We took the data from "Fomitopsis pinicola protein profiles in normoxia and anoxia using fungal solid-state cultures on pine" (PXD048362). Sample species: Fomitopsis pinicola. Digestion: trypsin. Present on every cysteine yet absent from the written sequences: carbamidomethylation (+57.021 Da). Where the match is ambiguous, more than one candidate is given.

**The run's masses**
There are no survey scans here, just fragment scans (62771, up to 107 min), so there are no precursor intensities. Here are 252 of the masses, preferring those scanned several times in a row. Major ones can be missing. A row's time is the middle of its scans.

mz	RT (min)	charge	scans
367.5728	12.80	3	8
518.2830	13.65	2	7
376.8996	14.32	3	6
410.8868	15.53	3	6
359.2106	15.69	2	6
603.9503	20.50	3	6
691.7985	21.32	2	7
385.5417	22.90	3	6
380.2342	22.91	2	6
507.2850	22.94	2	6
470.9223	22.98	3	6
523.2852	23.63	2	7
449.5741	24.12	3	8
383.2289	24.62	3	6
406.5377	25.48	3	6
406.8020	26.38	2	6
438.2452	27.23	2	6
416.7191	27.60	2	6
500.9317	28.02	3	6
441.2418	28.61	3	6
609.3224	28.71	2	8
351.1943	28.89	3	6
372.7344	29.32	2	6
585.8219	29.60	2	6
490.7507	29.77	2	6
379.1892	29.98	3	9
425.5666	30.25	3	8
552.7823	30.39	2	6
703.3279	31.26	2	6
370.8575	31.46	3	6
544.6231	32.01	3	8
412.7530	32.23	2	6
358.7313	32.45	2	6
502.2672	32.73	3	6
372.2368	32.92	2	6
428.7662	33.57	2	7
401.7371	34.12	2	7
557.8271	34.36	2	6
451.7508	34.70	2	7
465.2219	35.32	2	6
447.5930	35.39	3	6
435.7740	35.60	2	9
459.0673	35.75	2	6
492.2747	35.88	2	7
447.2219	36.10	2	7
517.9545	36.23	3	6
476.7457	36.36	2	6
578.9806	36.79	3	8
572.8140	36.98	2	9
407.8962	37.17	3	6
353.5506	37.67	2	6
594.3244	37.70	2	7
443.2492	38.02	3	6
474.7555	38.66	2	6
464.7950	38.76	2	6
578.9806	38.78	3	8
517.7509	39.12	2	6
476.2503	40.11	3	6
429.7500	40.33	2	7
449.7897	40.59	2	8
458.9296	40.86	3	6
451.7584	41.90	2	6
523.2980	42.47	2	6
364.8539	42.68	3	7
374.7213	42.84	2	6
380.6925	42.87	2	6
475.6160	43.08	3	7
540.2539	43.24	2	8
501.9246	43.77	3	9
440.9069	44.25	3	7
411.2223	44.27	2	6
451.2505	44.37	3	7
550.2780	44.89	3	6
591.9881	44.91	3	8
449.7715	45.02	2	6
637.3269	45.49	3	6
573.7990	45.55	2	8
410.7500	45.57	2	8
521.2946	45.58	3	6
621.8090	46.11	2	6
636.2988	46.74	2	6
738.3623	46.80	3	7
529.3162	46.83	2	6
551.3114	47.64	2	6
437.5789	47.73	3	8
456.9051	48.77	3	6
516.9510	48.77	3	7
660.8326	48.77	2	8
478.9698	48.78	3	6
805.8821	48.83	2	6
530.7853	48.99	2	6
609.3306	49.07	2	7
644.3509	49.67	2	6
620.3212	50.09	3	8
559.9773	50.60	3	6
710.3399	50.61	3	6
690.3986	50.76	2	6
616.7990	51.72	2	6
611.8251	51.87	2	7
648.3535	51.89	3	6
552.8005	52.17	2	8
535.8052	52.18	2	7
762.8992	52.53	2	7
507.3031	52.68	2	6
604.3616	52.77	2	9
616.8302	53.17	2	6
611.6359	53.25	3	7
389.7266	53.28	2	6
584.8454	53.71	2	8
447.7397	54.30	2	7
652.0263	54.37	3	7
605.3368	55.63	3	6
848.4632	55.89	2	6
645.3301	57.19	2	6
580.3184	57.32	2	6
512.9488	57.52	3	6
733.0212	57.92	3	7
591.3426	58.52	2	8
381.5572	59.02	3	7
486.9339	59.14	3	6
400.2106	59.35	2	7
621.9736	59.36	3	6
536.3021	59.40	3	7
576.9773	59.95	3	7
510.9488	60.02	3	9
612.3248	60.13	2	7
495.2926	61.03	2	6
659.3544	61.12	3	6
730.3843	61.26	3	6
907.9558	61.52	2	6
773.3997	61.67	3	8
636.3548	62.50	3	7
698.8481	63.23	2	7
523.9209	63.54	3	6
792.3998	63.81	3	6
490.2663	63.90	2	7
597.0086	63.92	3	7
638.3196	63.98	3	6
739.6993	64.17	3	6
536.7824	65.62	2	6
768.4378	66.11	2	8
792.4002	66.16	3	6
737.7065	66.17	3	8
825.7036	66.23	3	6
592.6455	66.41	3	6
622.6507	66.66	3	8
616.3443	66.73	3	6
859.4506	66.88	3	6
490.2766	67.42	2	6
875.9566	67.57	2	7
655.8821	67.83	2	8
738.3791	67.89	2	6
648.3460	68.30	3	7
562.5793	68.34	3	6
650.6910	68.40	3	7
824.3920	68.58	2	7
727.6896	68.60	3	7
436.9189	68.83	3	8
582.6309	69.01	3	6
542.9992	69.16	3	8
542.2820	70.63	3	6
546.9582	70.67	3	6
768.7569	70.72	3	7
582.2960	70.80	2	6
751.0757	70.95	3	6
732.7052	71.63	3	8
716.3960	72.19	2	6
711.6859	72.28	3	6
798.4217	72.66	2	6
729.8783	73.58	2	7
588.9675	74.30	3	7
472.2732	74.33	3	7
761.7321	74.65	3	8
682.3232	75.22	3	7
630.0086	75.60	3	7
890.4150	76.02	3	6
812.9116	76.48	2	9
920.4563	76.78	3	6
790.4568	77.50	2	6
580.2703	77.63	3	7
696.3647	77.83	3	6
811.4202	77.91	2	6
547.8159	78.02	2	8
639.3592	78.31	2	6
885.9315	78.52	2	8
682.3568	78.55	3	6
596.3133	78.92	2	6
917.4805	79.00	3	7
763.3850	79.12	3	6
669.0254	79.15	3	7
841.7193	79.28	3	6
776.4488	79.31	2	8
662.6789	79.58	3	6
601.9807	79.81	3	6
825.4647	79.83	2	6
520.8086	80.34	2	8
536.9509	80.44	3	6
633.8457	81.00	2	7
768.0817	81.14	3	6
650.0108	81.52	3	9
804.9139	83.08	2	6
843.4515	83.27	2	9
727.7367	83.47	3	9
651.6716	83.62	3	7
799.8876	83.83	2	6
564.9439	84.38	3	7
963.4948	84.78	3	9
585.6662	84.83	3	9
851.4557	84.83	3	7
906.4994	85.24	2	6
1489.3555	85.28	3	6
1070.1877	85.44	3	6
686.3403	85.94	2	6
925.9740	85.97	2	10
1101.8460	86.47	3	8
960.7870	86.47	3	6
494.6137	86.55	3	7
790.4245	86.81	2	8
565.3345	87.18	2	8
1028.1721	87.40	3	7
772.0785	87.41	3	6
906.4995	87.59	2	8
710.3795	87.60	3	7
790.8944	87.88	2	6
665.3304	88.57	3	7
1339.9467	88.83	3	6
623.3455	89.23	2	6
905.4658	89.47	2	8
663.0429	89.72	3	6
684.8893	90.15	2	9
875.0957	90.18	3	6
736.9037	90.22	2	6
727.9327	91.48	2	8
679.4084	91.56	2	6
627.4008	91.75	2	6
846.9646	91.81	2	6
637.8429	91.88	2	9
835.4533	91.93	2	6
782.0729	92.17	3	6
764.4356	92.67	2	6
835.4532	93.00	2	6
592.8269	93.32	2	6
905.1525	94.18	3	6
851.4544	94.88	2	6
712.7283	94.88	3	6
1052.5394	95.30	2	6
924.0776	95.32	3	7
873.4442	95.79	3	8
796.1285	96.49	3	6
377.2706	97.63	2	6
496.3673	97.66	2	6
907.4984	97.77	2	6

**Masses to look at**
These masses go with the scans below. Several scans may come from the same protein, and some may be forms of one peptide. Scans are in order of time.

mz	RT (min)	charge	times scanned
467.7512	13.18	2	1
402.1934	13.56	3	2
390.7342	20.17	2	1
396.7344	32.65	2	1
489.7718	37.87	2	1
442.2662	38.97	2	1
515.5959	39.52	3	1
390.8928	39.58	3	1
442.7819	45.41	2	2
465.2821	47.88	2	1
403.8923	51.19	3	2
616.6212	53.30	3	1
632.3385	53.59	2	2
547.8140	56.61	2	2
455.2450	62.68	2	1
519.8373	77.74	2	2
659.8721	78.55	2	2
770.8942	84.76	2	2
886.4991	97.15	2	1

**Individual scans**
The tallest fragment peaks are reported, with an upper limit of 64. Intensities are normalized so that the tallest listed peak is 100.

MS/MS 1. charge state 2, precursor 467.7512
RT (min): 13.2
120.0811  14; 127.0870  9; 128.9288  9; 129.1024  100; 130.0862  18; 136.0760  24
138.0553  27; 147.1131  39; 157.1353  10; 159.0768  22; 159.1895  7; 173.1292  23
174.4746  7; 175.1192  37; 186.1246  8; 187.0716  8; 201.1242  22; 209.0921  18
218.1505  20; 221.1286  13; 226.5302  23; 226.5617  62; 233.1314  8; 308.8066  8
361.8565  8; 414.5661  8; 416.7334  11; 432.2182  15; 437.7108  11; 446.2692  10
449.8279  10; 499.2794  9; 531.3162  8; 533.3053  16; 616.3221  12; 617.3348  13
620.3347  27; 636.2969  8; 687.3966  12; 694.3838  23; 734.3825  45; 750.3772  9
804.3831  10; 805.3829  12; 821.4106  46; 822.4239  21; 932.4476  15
Peptide: LSNSSGTLR
Est. probability: 99%
Source protein: Uncharacterized protein (FOMPIDRAFT_1028525, S8EF70, Fomitopsis schrenkii)
What each peak is: 173.1292 (a2), 175.1192 (y1), 201.1242 (b2), 446.2692 (y4), 533.3053 (y5), 620.3347 (y6), 734.3825 (y7), 804.3831 (y8-17), 821.4106 (y8)

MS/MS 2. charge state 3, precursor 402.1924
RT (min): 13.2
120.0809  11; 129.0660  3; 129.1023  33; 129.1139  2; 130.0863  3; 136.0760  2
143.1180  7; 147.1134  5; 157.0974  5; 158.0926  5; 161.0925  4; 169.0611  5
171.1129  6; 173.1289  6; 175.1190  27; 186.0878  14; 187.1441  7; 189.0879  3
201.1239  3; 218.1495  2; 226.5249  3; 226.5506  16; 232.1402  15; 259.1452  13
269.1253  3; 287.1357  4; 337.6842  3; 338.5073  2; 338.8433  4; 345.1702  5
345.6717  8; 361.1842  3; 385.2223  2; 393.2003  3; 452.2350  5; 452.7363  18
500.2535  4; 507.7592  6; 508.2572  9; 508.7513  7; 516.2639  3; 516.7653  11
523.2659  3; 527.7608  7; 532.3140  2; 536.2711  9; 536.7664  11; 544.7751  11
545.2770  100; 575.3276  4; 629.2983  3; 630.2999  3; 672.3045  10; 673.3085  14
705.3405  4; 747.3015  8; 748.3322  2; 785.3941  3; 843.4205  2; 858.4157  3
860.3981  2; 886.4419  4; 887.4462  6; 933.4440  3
Peptide: GVTSISCDTHK
Est. probability: 90%
Source protein: sphinganine-1-phosphate aldolase (FOMPIDRAFT_1113557, S8EHW3, Fomitopsis schrenkii)
What each peak is: 129.1023 (a2), 130.0863 (y1-17), 147.1134 (y1), 157.0974 (b2), 345.1702 (b4), 385.2223 (y3), 500.2535 (y4), 747.3015 (y6), 860.3981 (y7)

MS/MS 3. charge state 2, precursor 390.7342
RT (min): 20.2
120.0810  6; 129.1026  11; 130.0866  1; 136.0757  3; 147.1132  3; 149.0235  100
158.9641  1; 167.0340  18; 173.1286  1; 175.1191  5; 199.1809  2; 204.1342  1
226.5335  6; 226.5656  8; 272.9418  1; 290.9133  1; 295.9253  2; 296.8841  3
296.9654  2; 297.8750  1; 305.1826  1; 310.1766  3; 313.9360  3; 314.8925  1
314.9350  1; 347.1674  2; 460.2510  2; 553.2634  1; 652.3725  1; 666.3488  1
Peptide: KIFSTGK
Est. probability: 90%
Source protein: Uncharacterized protein (FOMPIDRAFT_1028525, S8EF70, Fomitopsis schrenkii)
What each peak is: 120.0810 (imm(F)), 129.1026 (y1-18), 130.0866 (y1-17), 147.1132 (y1), 204.1342 (y2), 305.1826 (y3), 652.3725 (y6)

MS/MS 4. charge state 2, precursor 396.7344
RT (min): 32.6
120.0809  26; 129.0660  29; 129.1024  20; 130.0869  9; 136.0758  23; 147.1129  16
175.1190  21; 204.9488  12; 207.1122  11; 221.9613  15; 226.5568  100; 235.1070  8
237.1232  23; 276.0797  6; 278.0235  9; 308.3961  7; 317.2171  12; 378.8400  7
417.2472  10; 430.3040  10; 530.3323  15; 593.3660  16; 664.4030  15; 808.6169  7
Peptide: GAAYLGIK
Est. probability: 95%
Source protein: sphinganine-1-phosphate aldolase (FOMPIDRAFT_1113557, S8EHW3, Fomitopsis schrenkii)
What each peak is: 129.0660 (b2), 129.1024 (y1-18), 130.0869 (y1-17), 136.0758 (imm(Y)), 147.1129 (y1), 317.2171 (y3), 430.3040 (y4), 593.3660 (y5), 664.4030 (y6)

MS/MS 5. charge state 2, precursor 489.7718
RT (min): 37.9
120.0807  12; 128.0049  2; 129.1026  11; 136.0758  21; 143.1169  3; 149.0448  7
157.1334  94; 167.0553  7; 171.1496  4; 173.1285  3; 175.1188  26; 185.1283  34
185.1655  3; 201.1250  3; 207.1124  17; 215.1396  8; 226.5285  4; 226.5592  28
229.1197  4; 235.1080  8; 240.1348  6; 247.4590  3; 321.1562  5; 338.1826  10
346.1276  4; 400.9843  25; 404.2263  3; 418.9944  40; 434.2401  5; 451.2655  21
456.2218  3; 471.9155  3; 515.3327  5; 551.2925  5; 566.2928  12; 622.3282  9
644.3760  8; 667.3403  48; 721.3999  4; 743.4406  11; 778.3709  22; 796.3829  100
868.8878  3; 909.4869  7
Peptide: ASVVAFASAR
Est. probability: 90%
Source protein: sphinganine-1-phosphate aldolase (FOMPIDRAFT_1113557, S8EHW3, Fomitopsis schrenkii)
What each peak is: 120.0807 (imm(F)), 175.1188 (y1), 240.1348 (b3-18), 404.2263 (y4), 551.2925 (y5), 622.3282 (y6), 721.3999 (y7)

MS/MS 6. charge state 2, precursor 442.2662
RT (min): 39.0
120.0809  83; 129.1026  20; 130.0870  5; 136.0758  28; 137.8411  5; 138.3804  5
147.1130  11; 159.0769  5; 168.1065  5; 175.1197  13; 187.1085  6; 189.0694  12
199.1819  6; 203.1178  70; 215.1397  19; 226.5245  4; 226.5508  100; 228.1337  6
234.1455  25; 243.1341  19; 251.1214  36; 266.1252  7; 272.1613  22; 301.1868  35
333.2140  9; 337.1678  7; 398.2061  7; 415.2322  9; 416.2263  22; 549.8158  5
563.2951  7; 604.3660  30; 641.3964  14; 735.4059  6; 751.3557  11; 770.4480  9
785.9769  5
Peptide: IELINPGK
Est. probability: 99%
Source protein: F-box domain-containing protein (FOMPIDRAFT_1025219, S8DUP3, Fomitopsis schrenkii)
What each peak is: 129.1026 (y1-18), 130.0870 (y1-17), 147.1130 (y1), 187.1085 (y2-17), 215.1397 (a2), 243.1341 (b2), 301.1868 (y3), 398.2061 (y4-17), 415.2322 (y4), 641.3964 (y6), 770.4480 (y7)

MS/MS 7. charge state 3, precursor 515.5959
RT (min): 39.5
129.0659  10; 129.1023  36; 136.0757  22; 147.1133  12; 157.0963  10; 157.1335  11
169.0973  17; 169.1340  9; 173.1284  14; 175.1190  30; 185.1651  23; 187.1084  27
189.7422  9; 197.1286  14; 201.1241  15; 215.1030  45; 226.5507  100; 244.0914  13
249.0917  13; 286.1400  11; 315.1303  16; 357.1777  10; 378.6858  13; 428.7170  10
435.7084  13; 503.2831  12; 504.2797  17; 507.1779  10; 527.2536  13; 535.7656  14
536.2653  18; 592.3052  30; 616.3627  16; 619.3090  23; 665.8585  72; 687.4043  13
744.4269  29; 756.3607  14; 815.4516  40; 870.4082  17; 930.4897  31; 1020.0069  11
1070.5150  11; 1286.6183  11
Peptide: M(ox)TLLSLNHDTVER
Est. probability: 99%
Source protein: F-box domain-containing protein (FOMPIDRAFT_1025219, S8DUP3, Fomitopsis schrenkii)
What each peak is: 175.1190 (y1), 249.0917 (b2), 378.6858 (y6(2+)), 435.7084 (y7(2+)), 504.2797 (y4), 527.2536 (y9-17(2+)), 535.7656 (y9(2+)), 536.2653 (y9(2+) isotope), 592.3052 (y10(2+)), 619.3090 (y5), 756.3607 (y6), 870.4082 (y7), 1070.5150 (y9)
Probable second peptide in the scan: VDAGAIDQLK (2+), giving 147.1133 (y1), 215.1030 (b2), 286.1400 (b3), 503.2831 (y4), 616.3627 (y5), 687.4043 (y6), 744.4269 (y7), 930.4897 (y9)

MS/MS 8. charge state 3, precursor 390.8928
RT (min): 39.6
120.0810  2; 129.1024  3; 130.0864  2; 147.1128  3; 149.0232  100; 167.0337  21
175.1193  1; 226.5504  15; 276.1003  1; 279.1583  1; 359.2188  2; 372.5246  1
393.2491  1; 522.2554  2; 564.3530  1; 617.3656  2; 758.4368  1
Peptide: LAEVGHLYIR
Est. probability: 90%
Source protein: Uncharacterized protein (FOMPIDRAFT_1028525, S8EF70, Fomitopsis schrenkii)
What each peak is: 175.1193 (y1), 564.3530 (y4), 758.4368 (y6)

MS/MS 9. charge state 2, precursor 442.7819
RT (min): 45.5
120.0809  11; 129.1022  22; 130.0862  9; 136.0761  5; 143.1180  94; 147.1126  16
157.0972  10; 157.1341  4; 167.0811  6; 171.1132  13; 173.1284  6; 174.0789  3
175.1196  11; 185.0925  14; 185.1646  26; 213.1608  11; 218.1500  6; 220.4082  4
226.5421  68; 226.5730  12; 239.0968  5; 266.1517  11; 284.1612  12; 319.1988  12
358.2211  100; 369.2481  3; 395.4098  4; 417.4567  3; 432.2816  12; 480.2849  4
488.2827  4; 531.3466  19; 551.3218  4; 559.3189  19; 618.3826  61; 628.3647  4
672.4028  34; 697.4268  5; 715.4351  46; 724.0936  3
Peptide: VILAAIER
Est. probability: 55%
Next best: VLLAALER 10%; another sequence or form 35%
These differ only by I and L, which have the same mass.
Source protein: sphinganine-1-phosphate aldolase (FOMPIDRAFT_1113557, S8EHW3, Fomitopsis schrenkii), if the peptide is right
What each peak is, assuming the first: 175.1196 (y1), 185.1646 (a2), 213.1608 (b2), 488.2827 (y4), 559.3189 (y5), 672.4028 (y6)
Probable second peptide in the scan: GLPSVLTAK (2+), giving 147.1126 (y1), 171.1132 (b2), 218.1500 (y2), 319.1988 (y3), 432.2816 (y4), 531.3466 (y5), 618.3826 (y6), 715.4351 (y7)

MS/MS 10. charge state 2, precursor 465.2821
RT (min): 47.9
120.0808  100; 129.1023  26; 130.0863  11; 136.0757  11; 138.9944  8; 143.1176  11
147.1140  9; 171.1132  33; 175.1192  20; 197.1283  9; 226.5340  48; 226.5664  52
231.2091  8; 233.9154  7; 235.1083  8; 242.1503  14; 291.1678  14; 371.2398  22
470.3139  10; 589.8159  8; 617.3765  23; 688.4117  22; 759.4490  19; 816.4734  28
Peptide: LGAAFVPVR
Est. probability: 99%
Source protein: adenine phosphoribosyltransferase (FOMPIDRAFT_80925, S8F0M8, Fomitopsis schrenkii)
What each peak is: 120.0808 (imm(F)), 143.1176 (a2), 171.1132 (b2), 175.1192 (y1), 197.1283 (VP internal), 242.1503 (b3), 371.2398 (y3), 470.3139 (y4), 617.3765 (y5), 688.4117 (y6), 759.4490 (y7), 816.4734 (y8)

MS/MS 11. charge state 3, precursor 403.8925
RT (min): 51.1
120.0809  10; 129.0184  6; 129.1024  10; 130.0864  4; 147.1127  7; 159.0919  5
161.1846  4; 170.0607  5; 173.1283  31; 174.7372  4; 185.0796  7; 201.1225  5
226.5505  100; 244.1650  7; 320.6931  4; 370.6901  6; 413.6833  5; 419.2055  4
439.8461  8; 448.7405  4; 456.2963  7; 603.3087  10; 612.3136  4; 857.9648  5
Peptide: SLLGVHPDFPK
Est. probability: 99%
Source protein: adenine phosphoribosyltransferase (FOMPIDRAFT_80925, S8F0M8, Fomitopsis schrenkii)
What each peak is: 120.0809 (imm(F)), 129.1024 (y1-18), 130.0864 (y1-17), 147.1127 (y1), 173.1283 (a2), 201.1225 (b2), 244.1650 (y2), 370.6901 (y6(2+)), 448.7405 (y8(2+)), 603.3087 (y5)

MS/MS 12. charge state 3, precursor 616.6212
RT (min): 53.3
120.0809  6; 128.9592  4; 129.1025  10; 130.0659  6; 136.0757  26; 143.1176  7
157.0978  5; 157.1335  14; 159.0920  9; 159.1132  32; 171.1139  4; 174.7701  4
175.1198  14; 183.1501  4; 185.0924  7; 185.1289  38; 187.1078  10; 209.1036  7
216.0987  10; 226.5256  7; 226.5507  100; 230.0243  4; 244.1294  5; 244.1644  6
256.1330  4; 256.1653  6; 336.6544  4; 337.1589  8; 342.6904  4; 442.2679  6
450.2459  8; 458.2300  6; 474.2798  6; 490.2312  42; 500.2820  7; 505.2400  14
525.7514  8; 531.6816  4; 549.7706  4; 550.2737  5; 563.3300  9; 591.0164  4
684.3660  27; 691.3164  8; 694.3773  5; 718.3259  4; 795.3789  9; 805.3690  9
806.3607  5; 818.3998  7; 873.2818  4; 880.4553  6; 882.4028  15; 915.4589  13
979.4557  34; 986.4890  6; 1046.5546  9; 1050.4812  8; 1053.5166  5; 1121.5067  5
Peptide: AHQLIMEGYNWSQDR
Est. probability: 99%
Source protein: Serine/threonine-protein phosphatase (FOMPIDRAFT_1161651, S8FT61, Fomitopsis schrenkii)
What each peak is: 136.0757 (imm(Y)), 159.0920 (imm(W)), 175.1198 (y1), 209.1036 (b2), 337.1589 (b3), 450.2459 (b4), 505.2400 (y4), 563.3300 (b5), 691.3164 (y5), 694.3773 (b6), 805.3690 (y6)

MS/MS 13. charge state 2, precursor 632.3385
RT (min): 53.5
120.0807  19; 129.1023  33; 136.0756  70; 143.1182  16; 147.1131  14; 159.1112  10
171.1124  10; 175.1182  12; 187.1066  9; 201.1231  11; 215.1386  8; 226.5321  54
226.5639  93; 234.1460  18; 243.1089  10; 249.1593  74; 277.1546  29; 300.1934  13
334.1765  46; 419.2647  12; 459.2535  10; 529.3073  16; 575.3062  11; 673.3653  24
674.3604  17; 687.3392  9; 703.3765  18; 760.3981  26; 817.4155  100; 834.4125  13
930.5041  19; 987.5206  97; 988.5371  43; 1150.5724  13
Peptide: LYGLGSGSPIGSR
Est. probability: 99%
Source protein: sphinganine-1-phosphate aldolase (FOMPIDRAFT_1113557, S8EHW3, Fomitopsis schrenkii)
What each peak is: 136.0756 (imm(Y)), 143.1182 (GL-28 internal), 171.1124 (GL internal), 175.1182 (y1), 249.1593 (a2), 277.1546 (b2), 334.1765 (b3), 529.3073 (y5), 673.3653 (y7), 760.3981 (y8), 817.4155 (y9), 930.5041 (y10), 987.5206 (y11), 1150.5724 (y12)

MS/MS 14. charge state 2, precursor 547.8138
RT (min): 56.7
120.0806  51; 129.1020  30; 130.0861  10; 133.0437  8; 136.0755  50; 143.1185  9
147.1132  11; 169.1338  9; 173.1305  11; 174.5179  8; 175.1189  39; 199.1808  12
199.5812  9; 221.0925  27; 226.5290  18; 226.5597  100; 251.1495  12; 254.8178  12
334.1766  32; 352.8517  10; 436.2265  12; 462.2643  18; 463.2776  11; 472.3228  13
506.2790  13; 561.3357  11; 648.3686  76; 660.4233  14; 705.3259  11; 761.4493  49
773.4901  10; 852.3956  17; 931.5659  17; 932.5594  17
Peptide: YGLLSVSTVR
Est. probability: 99%
Source protein: F-box domain-containing protein (FOMPIDRAFT_1025219, S8DUP3, Fomitopsis schrenkii)
What each peak is: 136.0755 (imm(Y)), 175.1189 (y1), 221.0925 (b2), 334.1766 (b3), 462.2643 (y4), 561.3357 (y5), 648.3686 (y6), 761.4493 (y7), 931.5659 (y9)

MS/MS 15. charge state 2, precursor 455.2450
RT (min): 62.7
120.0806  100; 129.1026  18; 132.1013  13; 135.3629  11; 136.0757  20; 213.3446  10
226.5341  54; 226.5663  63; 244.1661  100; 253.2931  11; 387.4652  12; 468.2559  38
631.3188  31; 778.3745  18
Peptide: RVPDYFL
Est. probability: 95%
Source protein: Serine/threonine-protein phosphatase (FOMPIDRAFT_1161651, S8FT61, Fomitopsis schrenkii)
What each peak is: 120.0806 (imm(F)), 132.1013 (y1), 136.0757 (imm(Y)), 468.2559 (b4), 631.3188 (b5), 778.3745 (b6)

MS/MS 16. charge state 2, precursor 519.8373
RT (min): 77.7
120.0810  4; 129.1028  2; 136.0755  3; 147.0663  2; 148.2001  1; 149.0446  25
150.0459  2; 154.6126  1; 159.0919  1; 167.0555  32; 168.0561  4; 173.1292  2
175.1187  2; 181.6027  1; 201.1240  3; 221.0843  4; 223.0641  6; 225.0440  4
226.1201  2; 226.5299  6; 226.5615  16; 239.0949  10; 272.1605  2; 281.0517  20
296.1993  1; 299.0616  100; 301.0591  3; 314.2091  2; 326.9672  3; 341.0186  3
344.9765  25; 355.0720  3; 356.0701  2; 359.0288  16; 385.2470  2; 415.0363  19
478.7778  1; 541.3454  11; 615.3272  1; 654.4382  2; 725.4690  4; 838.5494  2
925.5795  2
Peptide: ISLAIPGLVR
Est. probability: 90%
Source protein: F-box domain-containing protein (FOMPIDRAFT_1025219, S8DUP3, Fomitopsis schrenkii)
What each peak is: 173.1292 (a2), 175.1187 (y1), 201.1240 (b2), 296.1993 (b3-18), 314.2091 (b3), 385.2470 (b4), 541.3454 (y5), 654.4382 (y6), 725.4690 (y7), 838.5494 (y8), 925.5795 (y9)

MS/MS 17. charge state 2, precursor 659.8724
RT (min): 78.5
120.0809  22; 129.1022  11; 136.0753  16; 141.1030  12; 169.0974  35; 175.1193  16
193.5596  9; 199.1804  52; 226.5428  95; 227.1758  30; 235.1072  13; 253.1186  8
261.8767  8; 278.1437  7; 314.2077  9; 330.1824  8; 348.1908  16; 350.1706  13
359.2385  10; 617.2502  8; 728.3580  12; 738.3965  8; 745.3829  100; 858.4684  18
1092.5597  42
Peptide: LISFLPSSDALR
Est. probability: 99%
Source protein: F-box domain-containing protein (FOMPIDRAFT_1025219, S8DUP3, Fomitopsis schrenkii)
What each peak is: 120.0809 (imm(F)), 175.1193 (y1), 199.1804 (a2), 227.1758 (b2), 235.1072 (SF internal), 314.2077 (b3), 330.1824 (ISF-18 internal), 348.1908 (ISF internal), 359.2385 (y3), 728.3580 (y7-17), 745.3829 (y7), 858.4684 (y8), 1092.5597 (y10)

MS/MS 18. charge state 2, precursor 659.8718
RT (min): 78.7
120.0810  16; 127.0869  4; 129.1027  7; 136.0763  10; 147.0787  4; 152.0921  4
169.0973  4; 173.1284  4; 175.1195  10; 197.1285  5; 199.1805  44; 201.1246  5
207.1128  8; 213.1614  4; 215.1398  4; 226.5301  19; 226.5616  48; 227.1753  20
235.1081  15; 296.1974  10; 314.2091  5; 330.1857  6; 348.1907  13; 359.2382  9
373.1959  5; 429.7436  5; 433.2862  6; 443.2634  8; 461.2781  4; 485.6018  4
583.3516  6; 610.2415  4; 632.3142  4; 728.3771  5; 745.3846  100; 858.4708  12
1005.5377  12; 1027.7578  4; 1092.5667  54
The same precursor as scan 17 and at about the same time. The peaks in common include scan 17's b2, b3, y1, y3, y7, y8 and y10.
Peptide: LISFLPSSDALR
Est. probability: 99%
Source protein: F-box domain-containing protein (FOMPIDRAFT_1025219, S8DUP3, Fomitopsis schrenkii)
What each peak is: 120.0810 (imm(F)), 173.1284 (IS-28 internal), 175.1195 (y1), 199.1805 (a2), 201.1246 (IS internal), 207.1128 (SF-28 internal), 227.1753 (b2), 235.1081 (SF internal), 296.1974 (b3-18), 314.2091 (b3), 348.1907 (ISF internal), 359.2382 (y3), 373.1959 (y7(2+)), 429.7436 (y8(2+)), 443.2634 (b4-18), 461.2781 (b4), 745.3846 (y7), 858.4708 (y8), 1005.5377 (y9), 1092.5667 (y10)

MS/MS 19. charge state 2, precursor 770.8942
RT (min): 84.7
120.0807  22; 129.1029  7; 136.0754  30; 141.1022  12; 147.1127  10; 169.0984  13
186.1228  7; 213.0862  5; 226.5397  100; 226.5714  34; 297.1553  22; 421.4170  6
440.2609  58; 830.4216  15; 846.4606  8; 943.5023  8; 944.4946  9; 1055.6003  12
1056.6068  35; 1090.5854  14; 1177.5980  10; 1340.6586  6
Peptide: LSYSFLQFDPAPR
Est. probability: 99%
Source protein: Serine/threonine-protein phosphatase (FOMPIDRAFT_1161651, S8FT61, Fomitopsis schrenkii)
What each peak is: 120.0807 (imm(F)), 136.0754 (imm(Y)), 440.2609 (y4), 830.4216 (y7), 943.5023 (y8), 1090.5854 (y9), 1177.5980 (y10), 1340.6586 (y11)

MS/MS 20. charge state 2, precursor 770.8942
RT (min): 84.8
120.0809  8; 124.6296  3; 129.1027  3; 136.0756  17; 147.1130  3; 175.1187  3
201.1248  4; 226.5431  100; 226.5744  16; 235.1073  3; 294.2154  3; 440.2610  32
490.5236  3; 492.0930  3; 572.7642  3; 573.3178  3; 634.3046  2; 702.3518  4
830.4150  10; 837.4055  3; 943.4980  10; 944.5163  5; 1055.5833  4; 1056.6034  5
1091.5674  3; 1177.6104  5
Same precursor as scan 19 and at about the same time. The peaks in common include that scan's y4, y7 and y8.
Peptide: LSYSFLQFDPAPR
Est. probability: 99%
Source protein: Serine/threonine-protein phosphatase (FOMPIDRAFT_1161651, S8FT61, Fomitopsis schrenkii)
What each peak is: 120.0809 (imm(F)), 136.0756 (imm(Y)), 175.1187 (y1), 201.1248 (b2), 440.2610 (y4), 702.3518 (y6), 830.4150 (y7), 943.4980 (y8)

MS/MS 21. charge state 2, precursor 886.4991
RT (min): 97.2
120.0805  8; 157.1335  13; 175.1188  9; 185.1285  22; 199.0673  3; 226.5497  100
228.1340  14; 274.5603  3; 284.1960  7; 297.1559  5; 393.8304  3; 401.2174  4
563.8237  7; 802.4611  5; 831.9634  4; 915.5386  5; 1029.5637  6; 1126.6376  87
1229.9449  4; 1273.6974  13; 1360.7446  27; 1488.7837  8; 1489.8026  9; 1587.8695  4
Peptide: AIVQSFPNLQCLLLR
Est. probability: 99%
Source protein: F-box domain-containing protein (FOMPIDRAFT_1025219, S8DUP3, Fomitopsis schrenkii)
What each peak is: 120.0805 (imm(F)), 157.1335 (a2), 175.1188 (y1), 185.1285 (b2), 228.1340 (VQ internal), 284.1960 (b3), 563.8237 (y9(2+)), 802.4611 (y6), 915.5386 (y7), 1126.6376 (y9), 1273.6974 (y10), 1360.7446 (y11), 1488.7837 (y12), 1587.8695 (y13)

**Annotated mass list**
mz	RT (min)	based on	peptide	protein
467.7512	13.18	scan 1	LSNSSGTLR	Uncharacterized protein (S8EF70)
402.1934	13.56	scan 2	GVTSISCDTHK	sphinganine-1-phosphate aldolase (S8EHW3)
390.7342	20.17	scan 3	KIFSTGK	Uncharacterized protein (S8EF70)
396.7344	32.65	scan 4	GAAYLGIK	sphinganine-1-phosphate aldolase (S8EHW3)
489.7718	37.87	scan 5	ASVVAFASAR	sphinganine-1-phosphate aldolase (S8EHW3)
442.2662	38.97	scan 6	IELINPGK	F-box domain-containing protein (S8DUP3)
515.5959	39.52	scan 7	M(ox)TLLSLNHDTVER	F-box domain-containing protein (S8DUP3)
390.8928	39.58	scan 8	LAEVGHLYIR	Uncharacterized protein (S8EF70)
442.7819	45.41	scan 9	VILAAIER (uncertain)	sphinganine-1-phosphate aldolase (S8EHW3), if the peptide is right
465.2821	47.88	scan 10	LGAAFVPVR	adenine phosphoribosyltransferase (S8F0M8)
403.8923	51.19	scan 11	SLLGVHPDFPK	adenine phosphoribosyltransferase (S8F0M8)
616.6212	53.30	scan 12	AHQLIMEGYNWSQDR	Serine/threonine-protein phosphatase (S8FT61)
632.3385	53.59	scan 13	LYGLGSGSPIGSR	sphinganine-1-phosphate aldolase (S8EHW3)
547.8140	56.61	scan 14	YGLLSVSTVR	F-box domain-containing protein (S8DUP3)
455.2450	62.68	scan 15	RVPDYFL	Serine/threonine-protein phosphatase (S8FT61)
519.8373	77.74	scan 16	ISLAIPGLVR	F-box domain-containing protein (S8DUP3)
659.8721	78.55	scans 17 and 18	LISFLPSSDALR	F-box domain-containing protein (S8DUP3)
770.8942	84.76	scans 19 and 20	LSYSFLQFDPAPR	Serine/threonine-protein phosphatase (S8FT61)
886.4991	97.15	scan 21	AIVQSFPNLQCLLLR	F-box domain-containing protein (S8DUP3)

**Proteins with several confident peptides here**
- Scans 1, 3 and 8: 3 peptides of Uncharacterized protein (FOMPIDRAFT_1028525, S8EF70, Fomitopsis schrenkii). These scans cover residues 216-225, 447-453 and 474-482 of its 849 residues.
- Scans 2, 4, 5 and 13: 4 peptides of sphinganine-1-phosphate aldolase (FOMPIDRAFT_1113557, S8EHW3, Fomitopsis schrenkii). These scans cover residues 241-248, 337-347, 443-452 and 524-536 of its 552 residues. Scan 9 may belong here too.
- Scans 6, 7, 14, 16, 17, 18 and 21: 6 peptides of F-box domain-containing protein (FOMPIDRAFT_1025219, S8DUP3, Fomitopsis schrenkii). These scans cover residues 7-31, 92-101, 144-153, 218-232 and 331-338 of its 464 residues.
- Scans 10 and 11: 2 peptides of adenine phosphoribosyltransferase (FOMPIDRAFT_80925, S8F0M8, Fomitopsis schrenkii). These scans cover residues 9-19 and 82-90 of its 183 residues.
- Scans 12, 15, 19 and 20: 3 peptides of Serine/threonine-protein phosphatase (FOMPIDRAFT_1161651, S8FT61, Fomitopsis schrenkii). These scans cover residues 235-249, 277-289 and 298-304 of its 304 residues.